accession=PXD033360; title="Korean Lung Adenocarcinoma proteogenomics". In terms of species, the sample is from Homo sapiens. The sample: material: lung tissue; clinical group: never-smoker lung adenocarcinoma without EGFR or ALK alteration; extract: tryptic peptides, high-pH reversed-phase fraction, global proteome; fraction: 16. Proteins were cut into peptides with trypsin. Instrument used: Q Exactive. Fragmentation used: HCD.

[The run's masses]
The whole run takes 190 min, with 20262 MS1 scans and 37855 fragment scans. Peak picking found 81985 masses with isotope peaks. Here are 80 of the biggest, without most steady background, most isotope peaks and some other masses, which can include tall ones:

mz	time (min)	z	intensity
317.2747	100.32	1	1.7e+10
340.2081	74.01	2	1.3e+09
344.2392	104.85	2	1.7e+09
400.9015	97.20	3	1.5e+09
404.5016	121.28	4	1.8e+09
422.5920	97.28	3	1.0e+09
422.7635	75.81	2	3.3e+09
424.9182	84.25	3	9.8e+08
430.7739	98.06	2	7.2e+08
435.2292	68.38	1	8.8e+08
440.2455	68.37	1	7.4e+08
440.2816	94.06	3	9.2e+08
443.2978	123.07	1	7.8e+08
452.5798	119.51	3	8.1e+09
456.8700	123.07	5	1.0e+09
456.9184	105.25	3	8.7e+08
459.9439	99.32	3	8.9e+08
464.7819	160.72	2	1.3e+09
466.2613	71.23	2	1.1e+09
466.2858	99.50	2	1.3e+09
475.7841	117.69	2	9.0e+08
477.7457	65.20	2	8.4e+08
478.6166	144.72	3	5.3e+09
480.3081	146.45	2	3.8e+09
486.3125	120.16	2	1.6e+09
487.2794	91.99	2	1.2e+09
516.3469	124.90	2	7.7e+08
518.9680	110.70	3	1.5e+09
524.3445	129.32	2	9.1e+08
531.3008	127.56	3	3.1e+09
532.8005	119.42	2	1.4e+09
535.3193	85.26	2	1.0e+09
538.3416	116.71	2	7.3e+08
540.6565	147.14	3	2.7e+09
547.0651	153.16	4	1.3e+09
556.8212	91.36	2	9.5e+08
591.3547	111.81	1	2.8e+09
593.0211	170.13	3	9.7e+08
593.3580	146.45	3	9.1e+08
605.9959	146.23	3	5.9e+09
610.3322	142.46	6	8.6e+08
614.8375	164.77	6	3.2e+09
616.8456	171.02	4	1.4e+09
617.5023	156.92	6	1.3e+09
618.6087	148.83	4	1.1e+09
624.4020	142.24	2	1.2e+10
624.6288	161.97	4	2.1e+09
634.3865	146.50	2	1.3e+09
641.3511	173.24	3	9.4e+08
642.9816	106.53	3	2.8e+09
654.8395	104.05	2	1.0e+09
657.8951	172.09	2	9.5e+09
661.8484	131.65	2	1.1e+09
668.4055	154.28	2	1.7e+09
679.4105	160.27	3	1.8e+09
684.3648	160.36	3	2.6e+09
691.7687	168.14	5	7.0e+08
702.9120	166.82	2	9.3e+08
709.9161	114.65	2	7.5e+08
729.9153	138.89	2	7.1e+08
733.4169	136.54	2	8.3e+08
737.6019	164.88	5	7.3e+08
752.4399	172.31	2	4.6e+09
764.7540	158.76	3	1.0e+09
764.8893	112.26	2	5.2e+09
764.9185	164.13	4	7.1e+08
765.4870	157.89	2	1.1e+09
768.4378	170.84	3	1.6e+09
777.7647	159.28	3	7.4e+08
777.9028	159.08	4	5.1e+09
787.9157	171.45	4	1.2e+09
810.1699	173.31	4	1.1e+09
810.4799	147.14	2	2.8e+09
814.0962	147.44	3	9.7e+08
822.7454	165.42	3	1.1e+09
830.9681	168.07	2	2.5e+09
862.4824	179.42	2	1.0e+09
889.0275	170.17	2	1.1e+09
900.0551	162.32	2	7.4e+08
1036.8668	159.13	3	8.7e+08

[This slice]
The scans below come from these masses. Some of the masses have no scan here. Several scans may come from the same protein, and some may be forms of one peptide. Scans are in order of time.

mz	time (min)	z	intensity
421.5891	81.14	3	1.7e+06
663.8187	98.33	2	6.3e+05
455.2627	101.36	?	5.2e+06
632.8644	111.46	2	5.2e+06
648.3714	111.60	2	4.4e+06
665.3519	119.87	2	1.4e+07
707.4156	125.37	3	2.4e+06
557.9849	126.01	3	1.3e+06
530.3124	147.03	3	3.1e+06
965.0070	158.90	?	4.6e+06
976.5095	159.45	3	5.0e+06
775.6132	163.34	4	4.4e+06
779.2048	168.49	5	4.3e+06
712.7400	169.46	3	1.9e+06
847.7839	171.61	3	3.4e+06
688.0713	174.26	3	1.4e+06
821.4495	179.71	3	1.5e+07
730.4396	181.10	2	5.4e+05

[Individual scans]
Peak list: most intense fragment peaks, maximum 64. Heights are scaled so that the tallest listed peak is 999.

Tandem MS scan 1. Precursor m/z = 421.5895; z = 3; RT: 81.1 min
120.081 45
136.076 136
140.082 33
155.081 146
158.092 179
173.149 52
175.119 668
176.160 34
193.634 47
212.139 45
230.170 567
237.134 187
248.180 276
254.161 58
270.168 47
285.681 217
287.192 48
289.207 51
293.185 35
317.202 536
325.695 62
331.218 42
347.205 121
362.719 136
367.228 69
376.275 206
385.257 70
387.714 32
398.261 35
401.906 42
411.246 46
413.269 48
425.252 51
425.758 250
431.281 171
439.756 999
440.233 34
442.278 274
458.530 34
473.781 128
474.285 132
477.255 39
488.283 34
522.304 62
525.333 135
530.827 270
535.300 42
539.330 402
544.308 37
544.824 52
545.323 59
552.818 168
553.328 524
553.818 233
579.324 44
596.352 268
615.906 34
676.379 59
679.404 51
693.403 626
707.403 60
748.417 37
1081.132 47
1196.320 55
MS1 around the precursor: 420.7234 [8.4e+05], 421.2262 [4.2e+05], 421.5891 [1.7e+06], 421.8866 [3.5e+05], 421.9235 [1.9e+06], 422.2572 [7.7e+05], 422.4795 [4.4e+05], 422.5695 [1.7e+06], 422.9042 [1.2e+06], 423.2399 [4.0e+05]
Interpreted peaks: 175.12 = y1 | 385.26 = y3 | 442.28 = y4 | 539.33 = y5 | 270.17 = y5^2 | 596.35 = y6 | 693.40 = y7 | 347.21 = y7^2 | 425.25 = y8^2 | 473.78 = y9^2 | 317.20 = b1 | 285.68 = b3^2 | 362.72 = b5^2 | 411.25 = b6^2 | 439.76 = b7^2 | 488.28 = b8^2 | 544.82 = b9^2 | 158.09 = y1-NH3 | 522.30 = y5-NH3 | 579.32 = y6-NH3 | 676.38 = y7-NH3 | 553.33 = b3-NH3 | 325.70 = b4-NH3^2 | 707.40 = b5-NH3 | 289.21 = a1 | 155.08 = PG internal | 254.16 = PR internal | 230.17 = cleaved tag | 474.29 = y9^2 isotope | 545.32 = b9^2 isotope
Hits: {"[TMT6plex]-SPRPGPGPLR": 0.99}
Protein: RelA-associated inhibitor (PPP1R13L, Q8WUF5)

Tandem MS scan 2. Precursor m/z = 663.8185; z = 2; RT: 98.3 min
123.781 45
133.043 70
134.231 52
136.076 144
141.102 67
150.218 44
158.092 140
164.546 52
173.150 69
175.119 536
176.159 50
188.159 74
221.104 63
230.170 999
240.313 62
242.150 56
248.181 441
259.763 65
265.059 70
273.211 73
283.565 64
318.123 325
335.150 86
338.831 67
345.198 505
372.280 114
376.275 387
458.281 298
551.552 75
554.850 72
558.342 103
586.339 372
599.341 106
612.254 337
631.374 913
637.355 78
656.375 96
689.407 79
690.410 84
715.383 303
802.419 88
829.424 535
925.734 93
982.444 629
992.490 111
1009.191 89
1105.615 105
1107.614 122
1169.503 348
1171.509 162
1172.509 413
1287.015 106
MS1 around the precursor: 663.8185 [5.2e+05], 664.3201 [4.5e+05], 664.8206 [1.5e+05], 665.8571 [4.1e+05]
Interpreted peaks: 175.12 = y1 | 335.15 = y2 | 612.25 = y4 | 982.44 = y7 | 345.20 = b1 | 458.28 = b2 | 586.34 = b3 | 715.38 = b4 | 829.42 = b5 | 992.49 = b6 | 158.09 = y1-NH3 | 318.12 = y2-NH3 | 558.34 = a3 | 242.15 = LQ internal | 133.04 = immonium C(cam) | 136.08 = immonium Y | 230.17 = cleaved tag
Hits: {"[TMT6plex]-DLQENYC[Carbamidomethyl]R": 0.99}
Protein: Hepatocyte growth factor (HGF, P14210)

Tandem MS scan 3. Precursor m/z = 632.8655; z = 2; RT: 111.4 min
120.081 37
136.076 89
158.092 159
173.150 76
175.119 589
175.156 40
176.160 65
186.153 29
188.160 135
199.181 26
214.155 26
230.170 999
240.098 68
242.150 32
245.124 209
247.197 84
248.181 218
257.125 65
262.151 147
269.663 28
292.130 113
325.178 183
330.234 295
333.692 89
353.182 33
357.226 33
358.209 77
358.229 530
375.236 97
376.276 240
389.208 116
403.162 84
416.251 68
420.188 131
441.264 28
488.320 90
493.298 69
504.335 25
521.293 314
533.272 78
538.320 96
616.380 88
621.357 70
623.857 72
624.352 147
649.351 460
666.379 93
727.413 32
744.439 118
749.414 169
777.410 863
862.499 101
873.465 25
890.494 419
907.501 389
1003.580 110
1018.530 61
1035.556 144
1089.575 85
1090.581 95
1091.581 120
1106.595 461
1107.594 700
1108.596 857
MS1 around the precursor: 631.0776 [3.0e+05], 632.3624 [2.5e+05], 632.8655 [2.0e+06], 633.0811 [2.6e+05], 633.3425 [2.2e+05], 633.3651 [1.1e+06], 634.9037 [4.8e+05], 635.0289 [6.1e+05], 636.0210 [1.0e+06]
Interpreted peaks: 175.12 = y1 | 262.15 = y2 | 375.24 = y3 | 488.32 = y4 | 616.38 = y5 | 744.44 = y6 | 907.50 = y7 | 358.23 = b1 | 521.29 = b2 | 649.35 = b3 | 777.41 = b4 | 890.49 = b5 | 1003.58 = b6 | 158.09 = y1-NH3 | 245.12 = y2-NH3 | 357.23 = y3-H2O | 358.21 = y3-NH3 | 727.41 = y6-NH3 | 873.47 = b5-NH3 | 330.23 = a1 | 493.30 = a2 | 621.36 = a3 | 749.41 = a4 | 862.50 = a5 | 623.86 = precursor-H2O^2 | 624.35 = precursor-NH3^2 | 214.16 = QI-CO internal | 242.15 = QI internal | 257.13 = QQ internal | 292.13 = YQ internal | 420.19 = YQQ internal | 533.27 = YQQI internal | 136.08 = immonium Y | 230.17 = cleaved tag
Hits: {"[TMT6plex]-QYQQIISR": 0.99}
Protein: RelA-associated inhibitor (PPP1R13L, Q8WUF5)

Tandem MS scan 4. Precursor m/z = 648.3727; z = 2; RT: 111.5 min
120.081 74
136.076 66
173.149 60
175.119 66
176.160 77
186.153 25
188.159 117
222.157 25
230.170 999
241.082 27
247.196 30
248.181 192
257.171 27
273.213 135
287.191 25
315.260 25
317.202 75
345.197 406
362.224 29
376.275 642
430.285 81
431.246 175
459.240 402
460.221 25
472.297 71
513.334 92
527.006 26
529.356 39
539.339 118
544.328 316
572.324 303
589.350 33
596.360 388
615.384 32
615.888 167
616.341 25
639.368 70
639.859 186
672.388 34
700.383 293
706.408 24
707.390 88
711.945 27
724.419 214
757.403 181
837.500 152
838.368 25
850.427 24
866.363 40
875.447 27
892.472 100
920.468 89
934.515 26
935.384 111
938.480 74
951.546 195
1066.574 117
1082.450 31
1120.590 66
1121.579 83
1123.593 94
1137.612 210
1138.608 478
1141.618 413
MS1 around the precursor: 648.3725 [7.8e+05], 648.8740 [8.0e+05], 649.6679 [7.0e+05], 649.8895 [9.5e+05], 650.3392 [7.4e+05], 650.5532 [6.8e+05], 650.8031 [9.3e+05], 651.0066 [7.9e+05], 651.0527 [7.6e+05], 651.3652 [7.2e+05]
Interpreted peaks: 376.28 = y1 | 539.34 = y2 | 596.36 = y3 | 724.42 = y4 | 837.50 = y5 | 951.55 = y6 | 345.20 = b1 | 459.24 = b2 | 572.32 = b3 | 700.38 = b4 | 757.40 = b5 | 920.47 = b6 | 706.41 = y4-H2O | 707.39 = y4-NH3 | 934.52 = y6-NH3 | 317.20 = a1 | 431.25 = a2 | 544.33 = a3 | 672.39 = a4 | 892.47 = a6 | 639.37 = precursor-H2O^2 | 639.86 = precursor-NH3^2 | 136.08 = immonium Y | 230.17 = cleaved tag
Hits: {"[TMT6plex]-DNLQGYK[TMT6plex]": 0.99}
Protein: TBC1 domain family member 2B (TBC1D2B, Q9UPU7)

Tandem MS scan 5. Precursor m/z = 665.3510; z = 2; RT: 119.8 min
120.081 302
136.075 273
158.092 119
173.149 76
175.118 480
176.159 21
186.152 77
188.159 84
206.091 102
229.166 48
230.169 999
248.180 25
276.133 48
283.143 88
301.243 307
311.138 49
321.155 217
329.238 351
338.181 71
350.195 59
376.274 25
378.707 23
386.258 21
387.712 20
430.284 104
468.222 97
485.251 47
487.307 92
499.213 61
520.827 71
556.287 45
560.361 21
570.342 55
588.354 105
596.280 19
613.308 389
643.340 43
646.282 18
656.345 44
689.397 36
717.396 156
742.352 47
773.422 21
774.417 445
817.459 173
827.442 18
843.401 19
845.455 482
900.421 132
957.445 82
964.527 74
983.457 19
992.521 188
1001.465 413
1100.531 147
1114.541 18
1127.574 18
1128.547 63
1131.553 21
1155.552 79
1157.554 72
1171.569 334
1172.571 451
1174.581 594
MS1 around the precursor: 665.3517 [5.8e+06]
Interpreted peaks: 175.12 = y1 | 338.18 = y2 | 485.25 = y3 | 556.29 = y4 | 613.31 = y5 | 742.35 = y6 | 843.40 = y7 | 900.42 = y8 | 1001.47 = y9 | 329.24 = b1 | 430.28 = b2 | 487.31 = b3 | 588.35 = b4 | 717.40 = b5 | 774.42 = b6 | 845.46 = b7 | 992.52 = b8 | 158.09 = y1-NH3 | 321.16 = y2-NH3 | 468.22 = y3-NH3 | 596.28 = y5-NH3 | 983.46 = y9-H2O | 570.34 = b4-H2O | 827.44 = b7-H2O | 301.24 = a1 | 560.36 = a4 | 689.40 = a5 | 817.46 = a7 | 964.53 = a8 | 656.35 = precursor-H2O^2 | 276.13 = GAF internal | 283.14 = FY-CO internal | 311.14 = FY internal | 120.08 = immonium F | 136.08 = immonium Y | 230.17 = cleaved tag
Hits: {"[TMT6plex]-VTGTEGAFYR": 0.99}
Protein: LIM and cysteine-rich domains protein 1 (LMCD1, Q9NZU5)

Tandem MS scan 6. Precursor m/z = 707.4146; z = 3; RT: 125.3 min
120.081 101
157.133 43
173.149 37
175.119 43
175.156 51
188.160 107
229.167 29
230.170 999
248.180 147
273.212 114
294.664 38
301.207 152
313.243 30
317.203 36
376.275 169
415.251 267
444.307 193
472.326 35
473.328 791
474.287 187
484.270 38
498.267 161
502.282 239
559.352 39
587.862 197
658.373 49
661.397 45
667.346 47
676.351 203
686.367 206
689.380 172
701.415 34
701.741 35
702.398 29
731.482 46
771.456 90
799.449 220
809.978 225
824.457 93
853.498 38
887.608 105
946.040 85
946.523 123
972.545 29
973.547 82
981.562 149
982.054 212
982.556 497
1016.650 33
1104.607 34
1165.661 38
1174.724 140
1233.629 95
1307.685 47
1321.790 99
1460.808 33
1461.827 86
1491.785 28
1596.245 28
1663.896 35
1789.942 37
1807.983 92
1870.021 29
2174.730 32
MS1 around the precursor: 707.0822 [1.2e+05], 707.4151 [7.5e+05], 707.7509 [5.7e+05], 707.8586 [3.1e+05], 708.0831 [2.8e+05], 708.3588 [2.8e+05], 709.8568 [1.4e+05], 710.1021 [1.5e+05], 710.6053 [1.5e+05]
Interpreted peaks: 376.28 = y1 | 473.33 = y2 | 887.61 = y4 | 444.31 = y4^2 | 1016.65 = y5 | 559.35 = y6^2 | 1174.72 = y7 | 587.86 = y7^2 | 1321.79 = y8 | 661.40 = y8^2 | 809.98 = y11^2 | 853.50 = y12^2 | 301.21 = b1 | 415.25 = b2 | 502.28 = b3 | 686.37 = b5 | 799.45 = b6 | 946.52 = b7 | 1233.63 = b10 | 824.46 = b12^2 | 484.27 = b3-H2O | 273.21 = a1 | 474.29 = a3 | 658.37 = a5 | 771.46 = a6 | 701.42 = precursor-H2O^3 | 701.74 = precursor-NH3^3 | 120.08 = immonium F | 230.17 = cleaved tag
Hits: {"[TMT6plex]-ANSPSLFGTEGK[TMT6plex]PK[TMT6plex]": 0.99}
Protein: SH3 domain-containing kinase-binding protein 1 (SH3KBP1, Q96B97)

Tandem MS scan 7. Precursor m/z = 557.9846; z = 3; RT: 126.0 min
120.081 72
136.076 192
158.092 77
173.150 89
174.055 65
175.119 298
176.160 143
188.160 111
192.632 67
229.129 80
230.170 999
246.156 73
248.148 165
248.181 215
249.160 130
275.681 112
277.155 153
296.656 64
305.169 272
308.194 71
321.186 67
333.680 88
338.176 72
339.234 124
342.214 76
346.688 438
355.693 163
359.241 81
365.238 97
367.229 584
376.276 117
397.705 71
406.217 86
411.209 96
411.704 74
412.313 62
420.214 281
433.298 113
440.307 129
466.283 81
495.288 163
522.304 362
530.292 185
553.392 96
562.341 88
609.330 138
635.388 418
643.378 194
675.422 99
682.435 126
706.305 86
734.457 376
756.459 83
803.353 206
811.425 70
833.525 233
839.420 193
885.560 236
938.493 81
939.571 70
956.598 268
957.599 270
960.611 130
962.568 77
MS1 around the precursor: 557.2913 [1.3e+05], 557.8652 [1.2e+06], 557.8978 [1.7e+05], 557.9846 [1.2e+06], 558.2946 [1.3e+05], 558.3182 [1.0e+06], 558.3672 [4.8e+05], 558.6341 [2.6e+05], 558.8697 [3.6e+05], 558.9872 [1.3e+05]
Interpreted peaks: 175.12 = y1 | 246.16 = y2 | 359.24 = y3 | 522.30 = y4 | 635.39 = y5 | 734.46 = y6 | 833.53 = y7 | 962.57 = y8 | 367.23 = b1 | 495.29 = b2 | 248.15 = b2^2 | 609.33 = b3 | 305.17 = b3^2 | 355.69 = b4^2 | 839.42 = b5 | 420.21 = b5^2 | 938.49 = b6 | 158.09 = y1-NH3 | 229.13 = y2-NH3 | 342.21 = y3-NH3 | 296.66 = b3-NH3^2 | 346.69 = b4-H2O^2 | 411.21 = b5-H2O^2 | 411.70 = b5-NH3^2 | 339.23 = a1 | 811.43 = a5 | 249.16 = LY-CO internal | 277.16 = LY internal | 136.08 = immonium Y | 230.17 = cleaved tag
Hits: {"[TMT6plex]-HQNTEVVLYLAR": 0.99}
Protein: RNA polymerase-associated protein CTR9 homolog (CTR9, Q6PD62)

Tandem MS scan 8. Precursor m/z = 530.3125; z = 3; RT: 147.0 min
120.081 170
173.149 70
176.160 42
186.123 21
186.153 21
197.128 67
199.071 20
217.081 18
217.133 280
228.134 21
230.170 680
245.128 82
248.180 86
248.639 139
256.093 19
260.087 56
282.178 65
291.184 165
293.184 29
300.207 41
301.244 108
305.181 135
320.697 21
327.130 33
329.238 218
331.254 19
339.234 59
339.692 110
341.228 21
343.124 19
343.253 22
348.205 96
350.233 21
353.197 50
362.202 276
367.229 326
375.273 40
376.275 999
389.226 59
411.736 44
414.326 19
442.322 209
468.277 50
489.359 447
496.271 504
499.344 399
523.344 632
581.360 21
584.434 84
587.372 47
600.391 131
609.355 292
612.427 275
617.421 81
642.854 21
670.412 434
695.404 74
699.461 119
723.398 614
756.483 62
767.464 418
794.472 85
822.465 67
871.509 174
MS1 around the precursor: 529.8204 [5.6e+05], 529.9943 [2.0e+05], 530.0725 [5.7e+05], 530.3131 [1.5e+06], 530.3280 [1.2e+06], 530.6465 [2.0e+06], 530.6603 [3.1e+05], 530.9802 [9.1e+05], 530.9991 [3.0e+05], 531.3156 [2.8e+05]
Interpreted peaks: 376.28 = y1 | 523.34 = y2 | 670.41 = y3 | 767.46 = y4 | 367.23 = b1 | 496.27 = b2 | 248.64 = b2^2 | 609.36 = b3 | 305.18 = b3^2 | 723.40 = b4 | 362.20 = b4^2 | 822.47 = b5 | 411.74 = b5^2 | 353.20 = b4-H2O^2 | 339.23 = a1 | 468.28 = a2 | 581.36 = a3 | 695.40 = a4 | 794.47 = a5 | 197.13 = VP internal | 217.13 = PF-CO internal | 228.13 = LN internal | 245.13 = PF internal | 120.08 = immonium F | 230.17 = cleaved tag
Hits: {"[TMT6plex]-HELNVPFFK[TMT6plex]": 0.99}
Protein: N-acetylneuraminate-9-phosphate synthase (NANS, Q9NR45)

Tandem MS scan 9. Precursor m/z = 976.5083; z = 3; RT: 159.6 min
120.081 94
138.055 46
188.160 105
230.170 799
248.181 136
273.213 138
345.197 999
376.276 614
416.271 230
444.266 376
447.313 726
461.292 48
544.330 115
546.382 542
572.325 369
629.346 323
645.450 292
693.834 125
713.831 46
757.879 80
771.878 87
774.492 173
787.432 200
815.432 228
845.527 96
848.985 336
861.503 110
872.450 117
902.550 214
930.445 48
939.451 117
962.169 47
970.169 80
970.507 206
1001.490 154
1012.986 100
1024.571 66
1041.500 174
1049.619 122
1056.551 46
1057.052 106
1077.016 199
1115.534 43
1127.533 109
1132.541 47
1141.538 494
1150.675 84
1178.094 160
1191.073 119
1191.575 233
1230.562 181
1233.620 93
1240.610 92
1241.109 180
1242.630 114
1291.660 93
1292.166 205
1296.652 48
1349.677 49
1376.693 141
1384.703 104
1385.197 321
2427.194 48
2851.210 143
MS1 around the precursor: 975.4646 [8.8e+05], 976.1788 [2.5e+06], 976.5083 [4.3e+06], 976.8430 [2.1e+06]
Interpreted peaks: 376.28 = y1 | 447.31 = y2 | 546.38 = y3 | 645.45 = y4 | 774.49 = y5 | 845.53 = y6 | 902.55 = y7 | 1049.62 = y8 | 1150.68 = y9 | 848.99 = y14^2 | 1056.55 = y18^2 | 1178.09 = y20^2 | 1291.66 = y22^2 | 345.20 = b1 | 444.27 = b2 | 572.33 = b3 | 629.35 = b4 | 815.43 = b5 | 872.45 = b6 | 1001.49 = b7 | 1115.53 = b8 | 1230.56 = b9 | 693.83 = b10^2 | 771.88 = b12^2 | 939.45 = b15^2 | 1012.99 = b16^2 | 1041.50 = b17^2 | 1077.02 = b18^2 | 1141.54 = b19^2 | 1191.07 = b20^2 | 1240.61 = b21^2 | 1233.62 = y21-NH3^2 | 713.83 = b11-NH3^2 | 930.45 = b15-H2O^2 | 1132.54 = b19-H2O^2 | 416.27 = a2 | 544.33 = a3 | 787.43 = a5 | 970.17 = precursor-H2O^3 | 970.51 = precursor-NH3^3 | 120.08 = immonium F | 230.17 = cleaved tag | 1057.05 = y18^2 isotope | 1191.58 = b20^2 isotope | 1241.11 = b21^2 isotope | 1292.17 = y22^2 isotope
Hits: {"[TMT6plex]-DVQGWGENDRGVSFTFGAEVVAK[TMT6plex] with an M+1 precursor": 0.99}
Protein: Serine/threonine-protein phosphatase PP1-alpha catalytic subunit (PPP1CA, P62136)

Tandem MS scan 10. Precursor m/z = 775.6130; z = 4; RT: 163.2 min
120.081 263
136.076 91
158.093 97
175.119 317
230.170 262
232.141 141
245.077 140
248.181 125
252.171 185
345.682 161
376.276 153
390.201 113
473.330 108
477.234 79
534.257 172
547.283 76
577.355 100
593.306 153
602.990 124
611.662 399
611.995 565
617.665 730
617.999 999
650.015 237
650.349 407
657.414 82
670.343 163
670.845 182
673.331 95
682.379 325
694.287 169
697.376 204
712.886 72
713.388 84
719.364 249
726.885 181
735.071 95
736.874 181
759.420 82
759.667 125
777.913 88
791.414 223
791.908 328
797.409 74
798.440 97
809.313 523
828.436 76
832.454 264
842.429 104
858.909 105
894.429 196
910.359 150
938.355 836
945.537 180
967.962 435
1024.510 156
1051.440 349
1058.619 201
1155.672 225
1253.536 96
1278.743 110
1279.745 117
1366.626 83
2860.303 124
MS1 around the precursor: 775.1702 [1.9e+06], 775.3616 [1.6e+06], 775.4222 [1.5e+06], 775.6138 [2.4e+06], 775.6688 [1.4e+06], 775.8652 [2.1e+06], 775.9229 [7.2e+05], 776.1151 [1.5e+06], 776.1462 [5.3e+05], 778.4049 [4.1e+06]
Interpreted peaks: 175.12 = y1 | 682.38 = y5 | 797.41 = y6 | 736.87 = y11^2 | 858.91 = y13^2 | 894.43 = y14^2 | 967.96 = y15^2 | 1024.51 = y16^2 | 390.20 = b1 | 477.23 = b2 | 534.26 = b3 | 694.29 = b4 | 809.31 = b5 | 938.36 = b6 | 1051.44 = b7 | 158.09 = y1-NH3 | 910.36 = a6 | 120.08 = immonium F | 136.08 = immonium Y | 230.17 = cleaved tag
Hits: {"[TMT6plex]-C[Carbamidomethyl]SGC[Carbamidomethyl]DEIIFAEDYQRVEDLAWHR with an M+1 precursor": 0.99}
Protein: LIM and cysteine-rich domains protein 1 (LMCD1, Q9NZU5)

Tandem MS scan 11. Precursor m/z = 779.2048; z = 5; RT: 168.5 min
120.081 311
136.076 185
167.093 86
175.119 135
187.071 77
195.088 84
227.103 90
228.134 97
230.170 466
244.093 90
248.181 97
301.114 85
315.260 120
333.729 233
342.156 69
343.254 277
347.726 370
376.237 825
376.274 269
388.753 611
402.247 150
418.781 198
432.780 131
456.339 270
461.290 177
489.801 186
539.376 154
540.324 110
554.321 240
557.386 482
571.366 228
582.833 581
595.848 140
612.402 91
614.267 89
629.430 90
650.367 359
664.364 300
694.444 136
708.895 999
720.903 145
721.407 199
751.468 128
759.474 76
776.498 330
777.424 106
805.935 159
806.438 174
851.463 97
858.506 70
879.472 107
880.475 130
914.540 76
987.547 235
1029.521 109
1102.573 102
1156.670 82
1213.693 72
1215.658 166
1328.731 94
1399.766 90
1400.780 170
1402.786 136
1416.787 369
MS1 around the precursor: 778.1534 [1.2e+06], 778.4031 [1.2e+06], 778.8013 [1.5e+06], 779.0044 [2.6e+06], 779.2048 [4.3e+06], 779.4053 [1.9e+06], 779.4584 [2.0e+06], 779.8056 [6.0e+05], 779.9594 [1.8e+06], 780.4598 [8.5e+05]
Interpreted peaks: 376.27 = y1 | 629.43 = y3 | 776.50 = y4 | 388.75 = y4^2 | 595.85 = y7^2 | 1416.79 = y9 | 708.90 = y9^2 | 777.42 = y10^2 | 805.94 = y11^2 | 879.47 = y12^2 | 1029.52 = y15^2 | 343.25 = b1 | 456.34 = b2 | 557.39 = b3 | 694.44 = b4 | 347.73 = b4^2 | 751.47 = b5 | 376.24 = b5^2 | 432.78 = b6^2 | 461.29 = b7^2 | 489.80 = b8^2 | 554.32 = b9^2 | 582.83 = b10^2 | 664.36 = b11^2 | 720.90 = b12^2 | 851.46 = b14^2 | 612.40 = y3-NH3 | 759.47 = y4-NH3 | 1399.77 = y9-NH3 | 539.38 = b3-H2O | 315.26 = a1 | 167.09 = HG-CO internal | 187.07 = GE internal | 195.09 = HG internal | 227.10 = PE internal | 228.13 = LN internal | 244.09 = NE internal | 301.11 = GNE internal | 342.16 = FGH internal | 120.08 = immonium F | 136.08 = immonium Y | 230.17 = cleaved tag | 721.41 = b12^2 isotope | 806.44 = y11^2 isotope | 1400.78 = y9-NH3 isotope
Hits: {"[TMT6plex]-LITHGLGGEGYLNFMGNEFGHPEWLDFPRK[TMT6plex] with an M+2 precursor": 0.99}
Protein: 1,4-alpha-glucan-branching enzyme (GBE1, Q04446)

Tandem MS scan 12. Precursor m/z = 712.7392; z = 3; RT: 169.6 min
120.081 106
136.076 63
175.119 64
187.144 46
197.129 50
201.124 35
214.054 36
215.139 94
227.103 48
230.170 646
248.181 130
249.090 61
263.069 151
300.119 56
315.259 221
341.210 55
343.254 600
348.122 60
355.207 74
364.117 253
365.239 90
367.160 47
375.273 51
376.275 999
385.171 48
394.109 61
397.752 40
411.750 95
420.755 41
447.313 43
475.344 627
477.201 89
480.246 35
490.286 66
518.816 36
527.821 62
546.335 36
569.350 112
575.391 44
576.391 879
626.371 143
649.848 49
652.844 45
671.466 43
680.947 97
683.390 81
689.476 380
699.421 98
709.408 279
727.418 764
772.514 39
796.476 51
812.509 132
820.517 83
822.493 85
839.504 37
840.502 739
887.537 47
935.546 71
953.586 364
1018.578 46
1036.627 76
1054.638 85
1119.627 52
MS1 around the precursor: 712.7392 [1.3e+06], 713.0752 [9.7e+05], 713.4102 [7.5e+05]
Interpreted peaks: 376.28 = y1 | 475.34 = y2 | 576.39 = y3 | 689.48 = y4 | 820.52 = y5 | 935.55 = y6 | 343.25 = b1 | 569.35 = b3 | 626.37 = b4 | 727.42 = b5 | 840.50 = b6 | 953.59 = b7 | 1054.64 = b8 | 671.47 = y4-H2O | 1018.58 = y7-CH4SO | 1119.63 = y8-CH4SO | 709.41 = b5-H2O | 822.49 = b6-H2O | 1036.63 = b8-H2O | 315.26 = a1 | 699.42 = a5 | 812.51 = a6 | 187.14 = TI-CO internal | 197.13 = TI-H2O internal | 201.12 = TV internal | 215.14 = TI internal | 227.10 = PE internal | 249.09 = TM[Oxidation] internal | 263.07 = M[Oxidation]D internal | 364.12 = TM[Oxidation]D internal | 385.17 = PEGT internal | 394.11 = M[Oxidation]DM internal | 477.20 = LTM[Oxidation]D internal | 230.17 = cleaved tag
Hits: {"[TMT6plex]-IPEGTILTM[Oxidation]DMLTVK[TMT6plex]": 0.99}
Protein: N-acetylneuraminate-9-phosphate synthase (NANS, Q9NR45)

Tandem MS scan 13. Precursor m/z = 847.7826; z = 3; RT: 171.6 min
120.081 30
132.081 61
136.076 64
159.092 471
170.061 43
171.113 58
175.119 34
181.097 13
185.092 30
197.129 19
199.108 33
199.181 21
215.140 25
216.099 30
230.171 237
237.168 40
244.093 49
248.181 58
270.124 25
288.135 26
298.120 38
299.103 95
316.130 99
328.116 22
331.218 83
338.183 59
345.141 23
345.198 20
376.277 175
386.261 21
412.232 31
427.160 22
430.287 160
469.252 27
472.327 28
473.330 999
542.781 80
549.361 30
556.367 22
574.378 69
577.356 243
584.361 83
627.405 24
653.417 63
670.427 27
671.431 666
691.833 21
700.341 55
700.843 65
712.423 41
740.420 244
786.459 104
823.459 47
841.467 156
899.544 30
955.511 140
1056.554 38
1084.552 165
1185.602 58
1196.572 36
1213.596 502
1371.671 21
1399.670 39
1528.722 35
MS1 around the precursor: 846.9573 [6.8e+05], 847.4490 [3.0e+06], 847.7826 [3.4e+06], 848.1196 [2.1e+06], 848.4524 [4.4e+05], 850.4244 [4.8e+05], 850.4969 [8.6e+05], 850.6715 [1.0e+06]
Interpreted peaks: 376.28 = y1 | 473.33 = y2 | 237.17 = y2^2 | 574.38 = y3 | 671.43 = y4 | 786.46 = y5 | 899.54 = y6 | 331.22 = b1 | 430.29 = b2 | 577.36 = b3 | 740.42 = b4 | 841.47 = b5 | 955.51 = b6 | 1084.55 = b7 | 1213.60 = b8 | 1399.67 = b9 | 1528.72 = b10 | 556.37 = y3-H2O | 653.42 = y4-H2O | 823.46 = b5-H2O | 1196.57 = b8-NH3 | 549.36 = a3 | 712.42 = a4 | 1056.55 = a7 | 1185.60 = a8 | 171.11 = PT-CO internal | 181.10 = PT-H2O internal | 199.11 = PT internal | 216.10 = TN internal | 244.09 = NE internal | 288.14 = EW-CO internal | 298.12 = EW-H2O internal | 316.13 = EW internal | 345.14 = TNE internal | 120.08 = immonium F | 136.08 = immonium Y | 159.09 = immonium W | 230.17 = cleaved tag
Hits: {"[TMT6plex]-TVFYTNEEWELLDPTPK[TMT6plex] with an M+1 precursor": 0.99}
Protein: TBC1 domain family member 2B (TBC1D2B, Q9UPU7)

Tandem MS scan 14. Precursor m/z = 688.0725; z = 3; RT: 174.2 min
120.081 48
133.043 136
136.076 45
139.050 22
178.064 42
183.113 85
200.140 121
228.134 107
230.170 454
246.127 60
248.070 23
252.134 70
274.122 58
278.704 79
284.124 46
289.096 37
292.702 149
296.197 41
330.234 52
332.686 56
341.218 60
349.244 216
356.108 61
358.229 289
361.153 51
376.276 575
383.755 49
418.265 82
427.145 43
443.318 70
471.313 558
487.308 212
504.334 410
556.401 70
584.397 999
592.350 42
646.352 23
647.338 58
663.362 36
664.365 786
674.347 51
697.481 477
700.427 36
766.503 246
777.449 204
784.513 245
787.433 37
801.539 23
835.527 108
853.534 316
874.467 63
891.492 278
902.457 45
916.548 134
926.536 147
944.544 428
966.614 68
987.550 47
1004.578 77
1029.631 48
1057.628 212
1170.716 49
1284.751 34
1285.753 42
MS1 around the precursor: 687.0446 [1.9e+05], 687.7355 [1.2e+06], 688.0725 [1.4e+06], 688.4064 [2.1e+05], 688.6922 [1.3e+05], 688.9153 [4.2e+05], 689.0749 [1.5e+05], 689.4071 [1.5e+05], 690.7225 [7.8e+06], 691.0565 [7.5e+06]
Interpreted peaks: 376.28 = y1 | 504.33 = y2 | 664.37 = y3 | 332.69 = y3^2 | 777.45 = y4 | 891.49 = y5 | 1004.58 = y6 | 358.23 = b1 | 471.31 = b2 | 584.40 = b3 | 697.48 = b4 | 784.51 = b5 | 944.54 = b6 | 1057.63 = b7 | 1170.72 = b8 | 1284.75 = b9 | 487.31 = y2-NH3 | 646.35 = y3-H2O | 647.34 = y3-NH3 | 874.47 = y5-NH3 | 987.55 = y6-NH3 | 674.35 = y9-NH3^2 | 787.43 = y11-NH3^2 | 766.50 = b5-H2O | 926.54 = b6-H2O | 330.23 = a1 | 443.32 = a2 | 556.40 = a3 | 916.55 = a6 | 1029.63 = a7 | 200.14 = LN-CO internal | 228.13 = LN internal | 246.13 = C[Carbamidomethyl]L-CO internal | 248.07 = SC[Carbamidomethyl] internal | 274.12 = C[Carbamidomethyl]L internal | 289.10 = C[Carbamidomethyl]Q internal | 341.22 = LLN internal | 361.15 = LSC[Carbamidomethyl] internal | 133.04 = immonium C(cam) | 230.17 = cleaved tag | 1285.75 = b9 isotope
Hits: {"[TMT6plex]-QLILSC[Carbamidomethyl]LLNIC[Carbamidomethyl]QK[TMT6plex] with an M+1 precursor": 0.99}
Protein: HEAT repeat-containing protein 1 (HEATR1, Q9H583)

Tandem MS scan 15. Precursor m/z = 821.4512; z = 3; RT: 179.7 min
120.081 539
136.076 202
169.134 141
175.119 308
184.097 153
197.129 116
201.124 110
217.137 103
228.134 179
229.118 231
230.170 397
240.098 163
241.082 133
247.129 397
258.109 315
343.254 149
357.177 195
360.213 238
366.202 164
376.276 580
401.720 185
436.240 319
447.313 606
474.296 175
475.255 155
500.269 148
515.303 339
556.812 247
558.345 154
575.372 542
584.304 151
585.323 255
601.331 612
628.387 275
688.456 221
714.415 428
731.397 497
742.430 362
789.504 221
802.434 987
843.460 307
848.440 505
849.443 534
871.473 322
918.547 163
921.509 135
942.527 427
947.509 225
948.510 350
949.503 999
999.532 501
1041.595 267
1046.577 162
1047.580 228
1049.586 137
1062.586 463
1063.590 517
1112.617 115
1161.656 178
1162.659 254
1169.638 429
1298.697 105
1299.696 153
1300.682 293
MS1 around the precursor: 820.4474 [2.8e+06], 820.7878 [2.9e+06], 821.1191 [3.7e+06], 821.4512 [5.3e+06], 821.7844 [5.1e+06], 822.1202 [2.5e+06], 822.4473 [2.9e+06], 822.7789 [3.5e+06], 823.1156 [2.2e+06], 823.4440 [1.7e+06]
Interpreted peaks: 376.28 = y1 | 447.31 = y2 | 575.37 = y3 | 688.46 = y4 | 789.50 = y5 | 918.55 = y6 | 1049.59 = y7 | 515.30 = b3 | 628.39 = b4 | 742.43 = b5 | 871.47 = b6 | 999.53 = b7 | 1112.62 = b8 | 1169.64 = b9 | 1300.68 = b10 | 558.35 = y3-NH3 | 357.18 = ELN internal | 230.17 = cleaved tag
Hits: {"[TMT6plex]-VGELNEQLGMLMETIQAK[TMT6plex]": 0.99}
Protein: TBC1 domain family member 2B (TBC1D2B, Q9UPU7)

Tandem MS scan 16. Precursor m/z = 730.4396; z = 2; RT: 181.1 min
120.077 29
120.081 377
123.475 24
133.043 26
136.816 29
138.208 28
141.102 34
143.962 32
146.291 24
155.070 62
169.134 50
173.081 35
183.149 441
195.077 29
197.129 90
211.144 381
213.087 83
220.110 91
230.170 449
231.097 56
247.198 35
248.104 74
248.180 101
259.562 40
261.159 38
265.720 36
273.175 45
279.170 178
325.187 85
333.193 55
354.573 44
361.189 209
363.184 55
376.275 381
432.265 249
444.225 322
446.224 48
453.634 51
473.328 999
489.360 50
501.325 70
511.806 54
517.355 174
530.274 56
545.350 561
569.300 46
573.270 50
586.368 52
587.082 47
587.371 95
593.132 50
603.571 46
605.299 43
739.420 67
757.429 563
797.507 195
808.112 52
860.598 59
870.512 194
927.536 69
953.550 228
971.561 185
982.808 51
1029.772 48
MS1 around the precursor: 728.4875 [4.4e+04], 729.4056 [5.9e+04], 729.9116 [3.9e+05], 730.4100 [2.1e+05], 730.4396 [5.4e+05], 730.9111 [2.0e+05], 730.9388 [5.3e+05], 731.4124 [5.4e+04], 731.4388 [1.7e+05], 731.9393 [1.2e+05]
Interpreted peaks: none
Hits: unknown

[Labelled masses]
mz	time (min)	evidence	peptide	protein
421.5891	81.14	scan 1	[TMT6plex]-SPRPGPGPLR	PPP1R13L
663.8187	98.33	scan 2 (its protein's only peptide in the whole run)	[TMT6plex]-DLQENYC[Carbamidomethyl]R	HGF (rests on one peptide)
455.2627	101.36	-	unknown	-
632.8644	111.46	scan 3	[TMT6plex]-QYQQIISR	PPP1R13L
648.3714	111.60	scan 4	[TMT6plex]-DNLQGYK[TMT6plex]	TBC1D2B
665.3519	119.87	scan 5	[TMT6plex]-VTGTEGAFYR	LMCD1
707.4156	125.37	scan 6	[TMT6plex]-ANSPSLFGTEGK[TMT6plex]PK[TMT6plex]	SH3KBP1
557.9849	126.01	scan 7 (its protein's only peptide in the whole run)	[TMT6plex]-HQNTEVVLYLAR	CTR9 (rests on one peptide)
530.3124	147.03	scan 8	[TMT6plex]-HELNVPFFK[TMT6plex]	NANS
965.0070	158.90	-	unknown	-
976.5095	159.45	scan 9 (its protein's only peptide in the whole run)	[TMT6plex]-DVQGWGENDRGVSFTFGAEVVAK[TMT6plex] with an M+1 precursor	PPP1CA (rests on one peptide)
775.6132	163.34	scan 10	[TMT6plex]-C[Carbamidomethyl]SGC[Carbamidomethyl]DEIIFAEDYQRVEDLAWHR with an M+1 precursor	LMCD1
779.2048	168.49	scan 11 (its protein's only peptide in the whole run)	[TMT6plex]-LITHGLGGEGYLNFMGNEFGHPEWLDFPRK[TMT6plex] with an M+2 precursor	GBE1 (rests on one peptide)
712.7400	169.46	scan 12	[TMT6plex]-IPEGTILTM[Oxidation]DMLTVK[TMT6plex]	NANS
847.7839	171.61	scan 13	[TMT6plex]-TVFYTNEEWELLDPTPK[TMT6plex] with an M+1 precursor	TBC1D2B
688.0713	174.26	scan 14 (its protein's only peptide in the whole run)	[TMT6plex]-QLILSC[Carbamidomethyl]LLNIC[Carbamidomethyl]QK[TMT6plex] with an M+1 precursor	HEATR1 (rests on one peptide)
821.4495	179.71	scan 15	[TMT6plex]-VGELNEQLGMLMETIQAK[TMT6plex]	TBC1D2B
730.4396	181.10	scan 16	unknown	-

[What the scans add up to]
- Scans 1 and 3: 2 peptides of RelA-associated inhibitor (PPP1R13L, Q8WUF5). These scans cover residues 158-167 and 542-549 of its 828 residues.
- Scans 4, 13 and 15: 3 peptides of TBC1 domain family member 2B (TBC1D2B, Q9UPU7). These scans cover residues 246-262, 433-450 and 491-497 of its 963 residues.
- Scans 5 and 10: 2 peptides of LIM and cysteine-rich domains protein 1 (LMCD1, Q9NZU5). These scans cover residues 144-153 and 308-330 of its 365 residues.
- Scans 8 and 12: 2 peptides of N-acetylneuraminate-9-phosphate synthase (NANS, Q9NR45). These scans cover residues 123-131 and 301-315 of its 359 residues.